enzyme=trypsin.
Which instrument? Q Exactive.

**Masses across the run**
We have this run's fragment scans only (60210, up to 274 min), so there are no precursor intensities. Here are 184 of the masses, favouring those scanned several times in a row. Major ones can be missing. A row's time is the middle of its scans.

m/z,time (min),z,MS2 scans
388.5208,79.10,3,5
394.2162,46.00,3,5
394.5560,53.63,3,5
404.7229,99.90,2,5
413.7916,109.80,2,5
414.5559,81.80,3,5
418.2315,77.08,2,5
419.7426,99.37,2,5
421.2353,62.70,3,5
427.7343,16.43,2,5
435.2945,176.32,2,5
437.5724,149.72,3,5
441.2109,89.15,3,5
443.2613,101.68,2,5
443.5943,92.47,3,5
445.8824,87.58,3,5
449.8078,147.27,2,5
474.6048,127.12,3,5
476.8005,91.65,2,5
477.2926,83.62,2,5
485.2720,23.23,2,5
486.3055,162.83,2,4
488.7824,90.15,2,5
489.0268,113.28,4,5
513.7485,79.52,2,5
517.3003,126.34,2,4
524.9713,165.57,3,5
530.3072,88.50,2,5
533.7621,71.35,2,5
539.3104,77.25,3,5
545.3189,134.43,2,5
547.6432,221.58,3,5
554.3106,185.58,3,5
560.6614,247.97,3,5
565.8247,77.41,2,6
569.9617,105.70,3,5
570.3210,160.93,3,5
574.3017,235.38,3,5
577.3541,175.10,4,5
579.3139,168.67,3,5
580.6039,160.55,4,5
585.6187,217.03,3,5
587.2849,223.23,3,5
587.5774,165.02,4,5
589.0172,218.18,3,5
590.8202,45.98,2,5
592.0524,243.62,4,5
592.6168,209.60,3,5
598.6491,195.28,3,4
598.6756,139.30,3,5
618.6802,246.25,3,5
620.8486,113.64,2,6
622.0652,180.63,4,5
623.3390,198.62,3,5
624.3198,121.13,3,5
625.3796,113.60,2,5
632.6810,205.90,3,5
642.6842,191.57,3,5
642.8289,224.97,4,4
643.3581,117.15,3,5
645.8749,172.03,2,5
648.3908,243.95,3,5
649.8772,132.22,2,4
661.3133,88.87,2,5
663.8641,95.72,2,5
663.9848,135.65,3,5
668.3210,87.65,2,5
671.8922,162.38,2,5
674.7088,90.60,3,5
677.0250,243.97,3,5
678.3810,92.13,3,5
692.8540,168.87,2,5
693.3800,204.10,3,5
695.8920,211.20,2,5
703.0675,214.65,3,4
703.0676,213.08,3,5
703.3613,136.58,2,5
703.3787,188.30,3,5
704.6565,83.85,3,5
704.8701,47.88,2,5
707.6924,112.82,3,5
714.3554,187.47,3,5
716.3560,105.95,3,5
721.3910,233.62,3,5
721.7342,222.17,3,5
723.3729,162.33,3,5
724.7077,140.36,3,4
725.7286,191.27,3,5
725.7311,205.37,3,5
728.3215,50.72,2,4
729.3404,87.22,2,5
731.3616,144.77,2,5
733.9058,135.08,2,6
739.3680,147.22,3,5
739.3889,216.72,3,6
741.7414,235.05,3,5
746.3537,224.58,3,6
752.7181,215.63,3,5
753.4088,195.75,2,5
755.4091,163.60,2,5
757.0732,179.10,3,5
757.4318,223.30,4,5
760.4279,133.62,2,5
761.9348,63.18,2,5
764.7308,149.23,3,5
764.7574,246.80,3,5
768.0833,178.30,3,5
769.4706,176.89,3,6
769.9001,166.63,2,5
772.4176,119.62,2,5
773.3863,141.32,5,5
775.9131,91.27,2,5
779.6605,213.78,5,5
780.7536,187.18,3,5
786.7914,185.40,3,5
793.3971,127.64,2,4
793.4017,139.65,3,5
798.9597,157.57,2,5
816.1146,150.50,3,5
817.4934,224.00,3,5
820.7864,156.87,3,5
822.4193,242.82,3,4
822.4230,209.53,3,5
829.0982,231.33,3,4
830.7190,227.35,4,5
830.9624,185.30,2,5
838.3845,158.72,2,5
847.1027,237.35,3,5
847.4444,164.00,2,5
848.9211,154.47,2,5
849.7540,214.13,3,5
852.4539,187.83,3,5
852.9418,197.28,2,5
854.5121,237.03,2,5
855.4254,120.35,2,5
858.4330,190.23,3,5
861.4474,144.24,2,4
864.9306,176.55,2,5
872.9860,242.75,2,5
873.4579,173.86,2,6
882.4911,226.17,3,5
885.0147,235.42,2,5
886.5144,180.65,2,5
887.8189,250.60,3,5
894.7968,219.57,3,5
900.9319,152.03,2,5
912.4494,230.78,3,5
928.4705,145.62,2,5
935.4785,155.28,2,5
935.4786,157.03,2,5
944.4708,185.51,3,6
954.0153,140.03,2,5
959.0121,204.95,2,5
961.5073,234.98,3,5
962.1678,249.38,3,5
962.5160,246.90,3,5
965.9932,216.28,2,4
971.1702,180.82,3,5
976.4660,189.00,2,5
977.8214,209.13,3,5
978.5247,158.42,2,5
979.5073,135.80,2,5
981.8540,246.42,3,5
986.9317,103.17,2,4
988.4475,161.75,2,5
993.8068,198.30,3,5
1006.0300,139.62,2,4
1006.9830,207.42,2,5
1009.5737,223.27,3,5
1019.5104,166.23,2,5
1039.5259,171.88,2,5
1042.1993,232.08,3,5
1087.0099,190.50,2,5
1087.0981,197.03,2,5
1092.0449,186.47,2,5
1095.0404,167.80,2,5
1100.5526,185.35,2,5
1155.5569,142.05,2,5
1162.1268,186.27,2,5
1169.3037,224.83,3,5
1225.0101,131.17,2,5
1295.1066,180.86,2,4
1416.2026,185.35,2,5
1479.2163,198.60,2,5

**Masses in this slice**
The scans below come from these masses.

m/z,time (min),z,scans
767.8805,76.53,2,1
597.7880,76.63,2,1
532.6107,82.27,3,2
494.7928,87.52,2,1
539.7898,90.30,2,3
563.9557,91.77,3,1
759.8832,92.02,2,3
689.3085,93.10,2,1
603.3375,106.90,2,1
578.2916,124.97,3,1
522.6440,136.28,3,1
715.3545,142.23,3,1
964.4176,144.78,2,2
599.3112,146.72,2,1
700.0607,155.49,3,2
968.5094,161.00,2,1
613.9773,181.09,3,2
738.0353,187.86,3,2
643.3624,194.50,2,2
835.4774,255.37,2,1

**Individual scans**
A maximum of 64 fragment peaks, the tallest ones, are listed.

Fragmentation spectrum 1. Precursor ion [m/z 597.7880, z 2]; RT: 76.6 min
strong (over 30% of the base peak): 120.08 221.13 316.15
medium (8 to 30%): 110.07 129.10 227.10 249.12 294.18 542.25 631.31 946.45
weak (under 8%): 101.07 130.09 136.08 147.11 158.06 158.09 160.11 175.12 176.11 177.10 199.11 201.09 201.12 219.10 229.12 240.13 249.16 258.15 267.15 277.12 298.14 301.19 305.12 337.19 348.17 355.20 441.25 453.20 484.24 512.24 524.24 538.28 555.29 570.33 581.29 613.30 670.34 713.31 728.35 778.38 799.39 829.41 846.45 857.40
Identified fragments:
a2 221.13
F immonium 120.08
y3 316.15
b2 249.12
y5 542.25
y8 946.45
PE internal 227.10
y6 670.34
y7 799.39
PE-CO internal 199.11
EK-H2O internal 240.13
EKP internal 355.20
y5-H2O 524.24
PEPE internal 453.20
y3-H2O 298.14
y2-H2O 201.09
FE internal 277.12
EKPE internal 484.24
EKP-H2O internal 337.19
y2 219.10
EK internal 258.15
Best match: TFFEKPEPEA (almost certain)

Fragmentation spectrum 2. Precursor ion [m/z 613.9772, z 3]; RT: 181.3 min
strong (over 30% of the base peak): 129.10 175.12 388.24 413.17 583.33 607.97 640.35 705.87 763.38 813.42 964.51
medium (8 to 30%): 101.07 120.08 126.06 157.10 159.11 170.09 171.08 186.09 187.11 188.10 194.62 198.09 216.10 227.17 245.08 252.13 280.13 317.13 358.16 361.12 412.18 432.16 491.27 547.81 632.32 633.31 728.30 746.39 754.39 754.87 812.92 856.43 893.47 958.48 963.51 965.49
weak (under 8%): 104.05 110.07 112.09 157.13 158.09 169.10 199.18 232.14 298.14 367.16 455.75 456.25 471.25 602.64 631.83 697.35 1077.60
Identified fragments:
y13++ 763.38
y12++ 705.87
parent-H2O+++ 607.97
y11++ 640.35
y14++ isotope 813.42
y1 175.12
y10++ 583.33
y3 388.24
b4-NH3 413.17
y8-NH3 964.51
y14++ 812.92
F immonium 120.08
b2-H2O 198.09
y8++ 491.27
y5-H2O 632.32
y15++ 856.43
a1 101.07
y9++ 547.81
b7-H2O 728.30
y5-NH3 633.31
y6-NH3 746.39
y7-NH3 893.47
y8-H2O 963.51
SV-CO internal 159.11
y13-NH3++ 754.87
y3++ 194.62
DMNA internal 432.16
a2 188.10
b4-H2O 412.18
b2 216.10
MNA internal 317.13
NA internal 186.09
DMN internal 361.12
SV internal 187.11
y11-NH3++ 631.83
y7++ isotope 456.25
y7++ 455.75
R-NH3 immonium 112.09
M immonium 104.05
y1-NH3 158.09
y12-NH3++ 697.35
b3-NH3 298.14
SV-H2O internal 169.10
Best match: QSVDMNAIAFLFDGRR (almost certain)

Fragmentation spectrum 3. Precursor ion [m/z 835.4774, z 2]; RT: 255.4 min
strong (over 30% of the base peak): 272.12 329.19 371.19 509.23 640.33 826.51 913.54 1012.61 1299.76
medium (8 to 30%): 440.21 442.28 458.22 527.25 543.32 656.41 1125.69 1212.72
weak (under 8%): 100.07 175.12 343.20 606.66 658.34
Identified fragments:
b2 272.12
b3 371.19
y10 1012.61
y9 913.54
y8 826.51
y3 329.19
b6-H2O 640.33
y13 1299.76
y5 543.32
y12 1212.72
b5-H2O 527.25
y6 656.41
b4 458.22
y11 1125.69
y4 442.28
b4-H2O 440.21
y1 175.12
b6 658.34
a3 343.20
Best match: (carb)-DLVSSLVSGLLTIGPR (highly likely)

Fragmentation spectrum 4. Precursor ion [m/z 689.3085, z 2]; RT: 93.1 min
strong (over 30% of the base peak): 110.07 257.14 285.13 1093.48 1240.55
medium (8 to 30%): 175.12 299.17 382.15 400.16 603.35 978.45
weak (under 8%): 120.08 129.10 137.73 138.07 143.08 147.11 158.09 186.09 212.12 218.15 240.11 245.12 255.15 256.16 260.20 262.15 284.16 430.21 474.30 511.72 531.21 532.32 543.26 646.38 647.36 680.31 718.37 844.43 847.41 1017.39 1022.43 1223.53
Identified fragments:
H immonium 110.07
y9 1093.48
a2 257.14
b2 285.13
y10 1240.55
y8 978.45
y5 603.35
y1 175.12
b3-H2O 382.15
b3 400.16
y7 847.41
y6 718.37
y4 474.30
F immonium 120.08
y2 262.15
parent-H2O++ 680.31
b4 531.21
y2-NH3 245.12
y10-NH3 1223.53
b8 1017.39
y1-NH3 158.09
Best match: HFDMEDELVSR (almost certain)

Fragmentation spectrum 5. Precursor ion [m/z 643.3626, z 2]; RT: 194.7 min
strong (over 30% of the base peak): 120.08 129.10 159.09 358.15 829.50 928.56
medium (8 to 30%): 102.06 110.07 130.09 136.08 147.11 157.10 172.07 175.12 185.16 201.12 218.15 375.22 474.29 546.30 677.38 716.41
Identified fragments:
W immonium 159.09
y1-H2O 129.10
b3 358.15
y8 928.56
y7 829.50
y6 716.41
y3 375.22
y1 147.11
b2 172.07
E immonium 102.06
y4 474.29
y1-NH3 130.09
Best match: NGWVLLEVLDK (about even); alternatively NGWVLLEVIDK (about even)
The sequence fits with Ile and with Leu.

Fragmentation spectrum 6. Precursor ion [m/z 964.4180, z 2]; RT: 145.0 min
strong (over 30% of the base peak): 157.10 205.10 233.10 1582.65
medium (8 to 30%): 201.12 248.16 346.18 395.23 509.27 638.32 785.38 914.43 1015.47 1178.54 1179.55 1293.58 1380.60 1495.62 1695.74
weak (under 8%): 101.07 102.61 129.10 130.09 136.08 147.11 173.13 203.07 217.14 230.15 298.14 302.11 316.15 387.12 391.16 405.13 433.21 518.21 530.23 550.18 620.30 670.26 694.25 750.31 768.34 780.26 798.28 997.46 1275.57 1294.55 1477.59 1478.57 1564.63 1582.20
Identified fragments: no ion series assigned
Best match: unidentified

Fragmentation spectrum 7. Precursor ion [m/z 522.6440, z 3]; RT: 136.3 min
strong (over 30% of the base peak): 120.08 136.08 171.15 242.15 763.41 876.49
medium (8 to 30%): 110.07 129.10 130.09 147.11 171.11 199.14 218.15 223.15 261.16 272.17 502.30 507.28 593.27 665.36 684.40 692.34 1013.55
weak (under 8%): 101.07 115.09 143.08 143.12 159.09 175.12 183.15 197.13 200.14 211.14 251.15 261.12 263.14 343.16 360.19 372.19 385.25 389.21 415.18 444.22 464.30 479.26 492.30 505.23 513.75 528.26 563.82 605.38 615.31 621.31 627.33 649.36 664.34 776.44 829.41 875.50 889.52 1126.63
Identified fragments:
a2 171.15
VAA internal 242.15
F immonium 120.08
y7 763.41
y8 876.49
H immonium 110.07
y1-H2O 129.10
y9 1013.55
y1 147.11
y1-NH3 130.09
b2 199.14
y9++ 507.28
LH-CO internal 223.15
VA internal 171.11
y2 218.15
y13++ 684.40
y4 479.26
LH internal 251.15
AA-CO internal 115.09
y10++ 563.82
VA-CO internal 143.12
y2-H2O 200.14
y10 1126.63
AA internal 143.08
Best match: VVAAVLHLGNINFAK (almost certain)
Looks chimeric with: VPYFNAPIYLQNK (3+), giving b2 197.13, y2 261.16, b3 360.19, y3 389.21, y4 502.30, y5 665.36, b6 692.34, y7 875.50

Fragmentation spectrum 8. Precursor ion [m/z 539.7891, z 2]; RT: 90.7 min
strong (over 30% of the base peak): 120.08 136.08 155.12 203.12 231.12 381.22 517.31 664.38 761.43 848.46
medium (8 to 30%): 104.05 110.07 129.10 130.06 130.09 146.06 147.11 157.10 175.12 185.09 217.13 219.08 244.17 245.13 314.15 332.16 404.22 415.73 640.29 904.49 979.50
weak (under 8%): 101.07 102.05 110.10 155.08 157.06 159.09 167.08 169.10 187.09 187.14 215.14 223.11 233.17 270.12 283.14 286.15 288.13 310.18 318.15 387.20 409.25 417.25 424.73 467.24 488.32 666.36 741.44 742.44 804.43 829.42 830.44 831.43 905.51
Identified fragments:
y7 848.46
a2 203.12
y6 761.43
y5 664.38
y4 517.31
b2 231.12
F immonium 120.08
y6++ 381.22
y3 404.22
y1 175.12
PF internal 245.13
M immonium 104.05
PF-CO internal 217.13
SP-CO internal 157.10
SPF-H2O internal 314.15
y7-H2O++ 415.73
SP internal 185.09
SPF internal 332.16
b3 318.15
Q immonium 101.07
y7-NH3 831.43
y7++ 424.73
y2-NH3 286.15
LT internal 215.14
y3-NH3 387.20
SP-H2O internal 167.08
LT-CO internal 187.14
Best match: MVSPFLTQR (almost certain)

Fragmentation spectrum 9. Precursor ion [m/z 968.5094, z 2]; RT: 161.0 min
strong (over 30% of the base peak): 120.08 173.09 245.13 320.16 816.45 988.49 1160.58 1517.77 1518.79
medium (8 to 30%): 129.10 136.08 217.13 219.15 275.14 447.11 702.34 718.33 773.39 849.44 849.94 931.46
Identified fragments: no ion series assigned
Best match: not identified

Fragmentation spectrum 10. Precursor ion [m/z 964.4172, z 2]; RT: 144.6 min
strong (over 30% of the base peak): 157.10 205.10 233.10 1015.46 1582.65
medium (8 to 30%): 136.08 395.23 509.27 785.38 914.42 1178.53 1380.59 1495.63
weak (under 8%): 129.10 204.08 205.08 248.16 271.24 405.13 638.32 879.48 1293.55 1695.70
Identified fragments: no ion series assigned
Best match: unassigned

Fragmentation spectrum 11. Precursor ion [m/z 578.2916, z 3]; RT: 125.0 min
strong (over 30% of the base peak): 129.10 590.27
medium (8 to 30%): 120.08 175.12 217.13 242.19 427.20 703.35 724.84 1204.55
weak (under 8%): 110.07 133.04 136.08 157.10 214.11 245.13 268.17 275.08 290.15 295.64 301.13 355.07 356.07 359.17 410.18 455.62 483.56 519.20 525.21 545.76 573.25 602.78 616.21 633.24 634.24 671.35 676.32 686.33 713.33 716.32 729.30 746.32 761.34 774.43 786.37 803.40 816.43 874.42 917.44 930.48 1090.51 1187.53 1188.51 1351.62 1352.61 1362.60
Identified fragments:
a1 129.10
y4 590.27
y5 703.35
y1 175.12
y3 427.20
PF-CO internal 217.13
y11++ 724.84
F immonium 120.08
y9 1204.55
PF internal 245.13
y6 816.43
y2 290.15
Y immonium 136.08
y7 930.48
PFNC(cam)N internal 633.24
y8 1090.51
b2-NH3 268.17
PFN internal 359.17
y9++ 602.78
y10 1351.62
y11-NH3++ 716.32
y10++ 676.32
y3++ 214.11
H immonium 110.07
y9-NH3 1187.53
b1 157.10
YH internal 301.13
NC(cam) internal 275.08
y3-NH3 410.18
C(cam) immonium 133.04
y4++ 295.64
b7 917.44
y4-NH3 573.25
y11+++ 483.56
y5-NH3 686.33
y8++ 545.76
Best match: (carb)-LKPFNC(cam)NLLYHDR (highly likely)

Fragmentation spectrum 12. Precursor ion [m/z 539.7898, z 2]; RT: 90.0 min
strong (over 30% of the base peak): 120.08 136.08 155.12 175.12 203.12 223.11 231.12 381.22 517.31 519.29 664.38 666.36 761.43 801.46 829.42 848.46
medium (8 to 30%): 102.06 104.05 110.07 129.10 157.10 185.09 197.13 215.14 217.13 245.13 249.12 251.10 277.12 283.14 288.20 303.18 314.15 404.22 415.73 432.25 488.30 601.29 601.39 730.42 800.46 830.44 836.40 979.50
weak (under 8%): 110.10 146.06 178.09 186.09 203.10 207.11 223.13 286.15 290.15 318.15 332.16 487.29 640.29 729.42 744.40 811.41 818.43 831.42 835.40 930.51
Same precursor as scan 8. The peaks in common include that scan's b3, y1, y3, y4, y5, y6, y6++ and y7.
Identified fragments:
y7 848.46
F immonium 120.08
a2 203.12
y6 761.43
y5 664.38
y4 517.31
y6++ 381.22
y1 175.12
b2 231.12
y3 404.22
LT internal 215.14
PF-CO internal 217.13
SP-CO internal 157.10
LT-H2O internal 197.13
PF internal 245.13
SPF-H2O internal 314.15
M immonium 104.05
y7-H2O 830.44
SP internal 185.09
y7-H2O++ 415.73
y2 303.18
y2-NH3 286.15
SPF internal 332.16
y6-NH3 744.40
b3 318.15
Best match: MVSPFLTQR (almost certain)
Looks chimeric with: SYYFSGSLR (2+), giving b2 251.10, y2 288.20, y4 432.25, y5 519.29, y6 666.36, y7 829.42

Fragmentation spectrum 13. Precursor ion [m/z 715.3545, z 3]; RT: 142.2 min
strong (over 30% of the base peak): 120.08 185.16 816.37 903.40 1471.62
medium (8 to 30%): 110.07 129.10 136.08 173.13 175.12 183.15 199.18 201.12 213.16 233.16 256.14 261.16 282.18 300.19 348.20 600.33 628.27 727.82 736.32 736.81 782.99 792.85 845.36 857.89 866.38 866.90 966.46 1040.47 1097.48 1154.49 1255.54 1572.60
Identified fragments:
a2 185.16
F immonium 120.08
y6 816.37
y7 903.40
y13 1471.62
b2 213.16
y1 175.12
SL internal 201.12
Y immonium 136.08
y11 1255.54
LF-CO internal 233.16
y15++ 866.38
y15-NH3++ 857.89
y8 1040.47
SL-CO internal 173.13
b3 300.19
y11++ 628.27
y13++ 736.32
y13-NH3++ 727.82
y17++ 966.46
y14++ 792.85
b3-H2O 282.18
y10 1154.49
y9 1097.48
LF internal 261.16
H immonium 110.07
Best match: LVSLFITDTGGHSPSYMYR (almost certain)

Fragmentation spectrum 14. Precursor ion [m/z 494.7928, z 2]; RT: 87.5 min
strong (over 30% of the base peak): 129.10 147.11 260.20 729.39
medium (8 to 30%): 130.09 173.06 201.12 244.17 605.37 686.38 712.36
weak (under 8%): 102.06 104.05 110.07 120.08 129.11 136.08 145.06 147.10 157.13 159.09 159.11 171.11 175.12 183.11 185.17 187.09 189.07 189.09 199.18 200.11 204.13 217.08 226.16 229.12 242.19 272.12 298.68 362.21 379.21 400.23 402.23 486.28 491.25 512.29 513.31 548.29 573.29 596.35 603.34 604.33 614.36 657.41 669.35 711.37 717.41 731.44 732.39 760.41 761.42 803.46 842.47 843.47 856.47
Identified fragments:
b6 729.39
y1 147.11
y2 260.20
y1-H2O 129.10
y1-NH3 130.09
b6-NH3 712.36
LS internal 201.12
TD internal 217.08
b5 614.36
b4 513.31
b7 842.47
y2-H2O 242.19
DI internal 229.12
TD-CO internal 189.09
b1 200.11
b3 400.23
b5-H2O++ 298.68
b5-H2O 596.35
LS-H2O internal 183.11
parent-NH3++ 486.28
R immonium 129.11
b6-H2O 711.37
Best match: (carb)-RLSLTDIK (more likely than not)

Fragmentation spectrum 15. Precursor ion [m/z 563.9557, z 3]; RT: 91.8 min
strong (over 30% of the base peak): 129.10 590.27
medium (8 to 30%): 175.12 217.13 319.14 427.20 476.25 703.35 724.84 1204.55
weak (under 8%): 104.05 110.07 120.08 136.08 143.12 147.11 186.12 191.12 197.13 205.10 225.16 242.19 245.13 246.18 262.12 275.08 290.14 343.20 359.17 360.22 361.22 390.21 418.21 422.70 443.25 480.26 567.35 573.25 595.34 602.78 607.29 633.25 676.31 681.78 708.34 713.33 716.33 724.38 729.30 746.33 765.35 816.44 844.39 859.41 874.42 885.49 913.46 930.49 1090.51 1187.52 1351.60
Relative to scan 11, this peptide measures about 43.01 Da lighter. The peaks in common include that scan's y5, y6, y7, y8, y9, y9++, y10++ and y11++. Shifted by that mass: that scan's b7 to 874.42.
Identified fragments:
y4 590.27
PF-CO internal 217.13
y5 703.35
y1 175.12
y3 427.20
y9 1204.55
y11++ 724.84
y7 930.49
F immonium 120.08
y6 816.44
PF internal 245.13
y8 1090.51
Y immonium 136.08
PFN internal 359.17
y10++ 676.31
PFNC(cam)NL internal 746.33
PFNC(cam)N internal 633.25
y2 290.14
b2 242.19
y9++ 602.78
NC(cam) internal 275.08
y11-NH3++ 716.33
H immonium 110.07
y9-NH3 1187.52
y7-NH3 913.46
y4-NH3 573.25
y3-H2O++ 205.10
FN internal 262.12
b7 874.42
b2-NH3 225.16
Best match: LKPFNC(cam)NLLYHDR (almost certain)

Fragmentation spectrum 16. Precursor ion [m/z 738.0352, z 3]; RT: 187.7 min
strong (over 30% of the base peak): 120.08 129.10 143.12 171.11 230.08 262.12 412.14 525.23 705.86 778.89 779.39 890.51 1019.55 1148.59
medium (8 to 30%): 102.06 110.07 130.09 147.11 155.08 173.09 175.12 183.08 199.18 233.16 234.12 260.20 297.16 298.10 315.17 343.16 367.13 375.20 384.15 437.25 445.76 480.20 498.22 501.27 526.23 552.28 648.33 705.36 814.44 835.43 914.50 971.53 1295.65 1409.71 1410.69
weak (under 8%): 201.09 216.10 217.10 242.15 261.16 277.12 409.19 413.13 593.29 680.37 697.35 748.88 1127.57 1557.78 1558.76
Identified fragments:
y7 890.51
F immonium 120.08
y12++ isotope 779.39
y12++ 778.89
y8 1019.55
FN internal 262.12
b5-H2O 525.23
y9 1148.59
DN internal 230.08
y11++ isotope 705.86
b4-H2O 412.14
y13++ 835.43
y3 437.25
y11++ 705.36
y1 175.12
b2-H2O 183.08
a2 173.09
y10 1295.65
b3-H2O 298.10
y4 552.28
a1 102.06
y8-H2O++ 501.27
y10++ 648.33
DNL internal 343.16
LF-CO internal 233.16
LFN internal 375.20
FN-CO internal 234.12
y7++ 445.76
y11 1409.71
LF internal 261.16
b2 201.09
y5 680.37
FNF internal 409.19
b4-NH3 413.13
FE internal 277.12
Best match: EADNLLFNFEEPLKDYVR (almost certain)

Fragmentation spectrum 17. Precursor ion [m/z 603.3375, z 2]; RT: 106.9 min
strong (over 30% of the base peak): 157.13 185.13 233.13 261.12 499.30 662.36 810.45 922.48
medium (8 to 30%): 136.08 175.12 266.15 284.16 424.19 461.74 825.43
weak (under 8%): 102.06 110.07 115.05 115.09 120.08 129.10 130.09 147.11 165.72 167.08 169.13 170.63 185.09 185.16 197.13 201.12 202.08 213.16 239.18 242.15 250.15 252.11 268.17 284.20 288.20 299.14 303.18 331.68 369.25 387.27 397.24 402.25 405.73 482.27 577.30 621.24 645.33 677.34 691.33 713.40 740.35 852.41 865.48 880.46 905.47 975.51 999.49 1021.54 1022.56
Identified fragments:
y8 922.48
y5 499.30
b2 185.13
y6 662.36
PY internal 261.12
PY-CO internal 233.13
a2 157.13
y7 825.43
Y immonium 136.08
y8++ 461.74
PYY internal 424.19
y1 175.12
y5++ 250.15
b3 284.20
y5-NH3 482.27
y9 1021.54
VP-CO internal 169.13
VP internal 197.13
y3 303.18
y4 402.25
y6++ 331.68
PVA internal 268.17
y6-NH3 645.33
LV-CO internal 185.16
LV internal 213.16
Best match: ALVPYYPVAGR (almost certain)

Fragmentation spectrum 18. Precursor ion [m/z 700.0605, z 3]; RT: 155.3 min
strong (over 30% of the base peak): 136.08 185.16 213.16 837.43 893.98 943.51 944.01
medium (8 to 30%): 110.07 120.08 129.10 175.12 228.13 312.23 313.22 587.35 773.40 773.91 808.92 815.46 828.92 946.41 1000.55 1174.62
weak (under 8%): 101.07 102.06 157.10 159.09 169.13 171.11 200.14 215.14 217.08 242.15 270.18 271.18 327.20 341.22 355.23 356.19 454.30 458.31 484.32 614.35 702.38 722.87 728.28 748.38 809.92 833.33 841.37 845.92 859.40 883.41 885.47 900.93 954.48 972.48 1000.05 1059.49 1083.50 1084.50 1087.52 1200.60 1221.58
Identified fragments:
y15++ 837.43
b2 213.16
y17++ isotope 944.01
y16++ 893.98
a2 185.16
y17++ 943.51
b3 312.23
y1 175.12
y5 587.35
y14++ 808.92
y7 815.46
F immonium 120.08
y10 1174.62
y13++ isotope 773.91
y15-NH3++ 828.92
y13++ 773.40
y4 458.31
VLGA internal 341.22
LGA internal 242.15
E immonium 102.06
y18++ 1000.05
LG internal 171.11
y6 702.38
VLG internal 270.18
y2-NH3 271.18
Best match: VLVLGATNRPFDLDEAVIR (almost certain)

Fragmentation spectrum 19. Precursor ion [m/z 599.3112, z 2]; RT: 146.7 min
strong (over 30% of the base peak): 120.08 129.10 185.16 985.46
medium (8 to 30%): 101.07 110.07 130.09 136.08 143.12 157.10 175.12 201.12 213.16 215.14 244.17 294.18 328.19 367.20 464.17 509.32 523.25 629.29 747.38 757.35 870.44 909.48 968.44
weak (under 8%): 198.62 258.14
Identified fragments:
y1-H2O 129.10
a2 185.16
F immonium 120.08
y8 985.46
y6 757.35
LS internal 201.12
y4 523.25
b3 328.19
b2 213.16
y8-NH3 968.44
y1-NH3 130.09
y7 870.44
y2 294.18
SFND internal 464.17
Best match: VLDLSFNDFK (almost certain)

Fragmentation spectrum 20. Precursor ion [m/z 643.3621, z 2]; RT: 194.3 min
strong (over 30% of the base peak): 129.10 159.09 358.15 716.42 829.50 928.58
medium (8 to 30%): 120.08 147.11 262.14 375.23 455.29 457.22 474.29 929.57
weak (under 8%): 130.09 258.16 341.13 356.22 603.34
Identified fragments:
W immonium 159.09
b3 358.15
y6 716.42
y1-H2O 129.10
y8 928.58
y4 474.29
VLLE internal 455.29
y2 262.14
y3 375.23
y1 147.11
b4 457.22
LLE internal 356.22
y5 603.34
b3-NH3 341.13
y1-NH3 130.09
Best match: NGWVLLEVLDK (about even); alternatively NGWVLLEVIDK (about even)
The sequence fits with Ile and with Leu.

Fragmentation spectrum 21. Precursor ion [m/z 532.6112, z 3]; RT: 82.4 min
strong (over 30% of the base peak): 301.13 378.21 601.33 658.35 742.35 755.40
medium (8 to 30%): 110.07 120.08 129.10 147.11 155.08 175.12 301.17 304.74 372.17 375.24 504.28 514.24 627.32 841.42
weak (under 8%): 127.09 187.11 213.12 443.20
Identified fragments:
y7 755.40
y6 658.35
y7++ 378.21
b7 742.35
y5 601.33
b2 301.13
b5 514.24
y5++ 301.17
b3 372.17
H immonium 110.07
PG internal 155.08
y1 175.12
y3 375.24
b6 627.32
b8 841.42
y4 504.28
PG-CO internal 127.09
b4 443.20
Best match: YHAAAIDVPGPEVTR (almost certain)

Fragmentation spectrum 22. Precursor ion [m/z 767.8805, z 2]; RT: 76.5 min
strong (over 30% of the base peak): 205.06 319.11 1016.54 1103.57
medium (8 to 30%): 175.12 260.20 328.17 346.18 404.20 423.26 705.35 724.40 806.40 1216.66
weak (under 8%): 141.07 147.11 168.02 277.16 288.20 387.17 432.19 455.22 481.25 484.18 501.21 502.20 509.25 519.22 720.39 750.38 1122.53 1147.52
Identified fragments:
y10 1016.54
y11 1103.57
b2 205.06
b3 319.11
y8 806.40
y12 1216.66
y1 175.12
y7 705.35
a4 404.20
b4 432.19
b5-H2O 501.21
b5-NH3 502.20
b5 519.22
y2 288.20
b5-CH4SO 455.22
b2-CH4SO 141.07
Best match: M(ox)GNISPLTGSSGEIR (almost certain)

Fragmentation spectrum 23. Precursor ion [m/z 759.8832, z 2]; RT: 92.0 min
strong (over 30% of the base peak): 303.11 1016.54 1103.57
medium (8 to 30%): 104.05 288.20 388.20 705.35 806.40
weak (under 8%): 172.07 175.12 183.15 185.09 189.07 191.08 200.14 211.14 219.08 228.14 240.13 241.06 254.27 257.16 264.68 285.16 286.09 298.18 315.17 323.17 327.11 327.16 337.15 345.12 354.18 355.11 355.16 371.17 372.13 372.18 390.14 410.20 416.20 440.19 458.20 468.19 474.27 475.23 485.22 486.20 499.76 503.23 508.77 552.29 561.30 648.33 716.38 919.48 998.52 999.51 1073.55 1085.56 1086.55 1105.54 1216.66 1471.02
Against scan 22, the neutral mass is about 15.99 Da lighter. Shared peaks include that scan's y1, y2, y7, y8, y10, y11 and y12. Moved by the same mass: scan 22's b2 to 189.07, b3 to 303.11, b4 to 416.20, b5 to 503.23.
Identified fragments:
y10 1016.54
y11 1103.57
b3 303.11
y8 806.40
y7 705.35
a4 388.20
M immonium 104.05
y2 288.20
y9 919.48
b5 503.23
b2 189.07
y12 1216.66
b5-NH3 486.20
y10++ 508.77
NI-CO internal 200.14
y10-NH3 999.51
y1 175.12
GN internal 172.07
y6 648.33
b4 416.20
GNI internal 285.16
y11-NH3 1086.55
a5 475.23
y11-H2O 1085.56
y4 474.27
y10-H2O 998.52
b5-H2O 485.22
PL-CO internal 183.15
SP internal 185.09
NI internal 228.14
PL internal 211.14
y5 561.30
ISP internal 298.18
y10-H2O++ 499.76
y11++ 552.29
NIS internal 315.17
b3-NH3 286.09
Best match: MGNISPLTGSSGEIR (almost certain)

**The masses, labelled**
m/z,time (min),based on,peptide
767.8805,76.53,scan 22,M(ox)GNISPLTGSSGEIR
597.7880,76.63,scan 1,TFFEKPEPEA
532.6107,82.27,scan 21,YHAAAIDVPGPEVTR
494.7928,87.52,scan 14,(carb)-RLSLTDIK (uncertain)
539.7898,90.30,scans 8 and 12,MVSPFLTQR
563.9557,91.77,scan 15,LKPFNC(cam)NLLYHDR
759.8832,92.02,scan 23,MGNISPLTGSSGEIR
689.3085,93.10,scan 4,HFDMEDELVSR
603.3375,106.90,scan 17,ALVPYYPVAGR
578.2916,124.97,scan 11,(carb)-LKPFNC(cam)NLLYHDR
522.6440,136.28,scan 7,VVAAVLHLGNINFAK
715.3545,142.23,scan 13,LVSLFITDTGGHSPSYMYR
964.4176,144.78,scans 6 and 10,unknown
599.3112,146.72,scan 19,VLDLSFNDFK
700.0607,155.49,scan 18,VLVLGATNRPFDLDEAVIR
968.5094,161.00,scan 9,unknown
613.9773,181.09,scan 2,QSVDMNAIAFLFDGRR
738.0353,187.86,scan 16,EADNLLFNFEEPLKDYVR
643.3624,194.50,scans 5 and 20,NGWVLLEVLDK (I or L uncertain)
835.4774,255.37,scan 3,(carb)-DLVSSLVSGLLTIGPR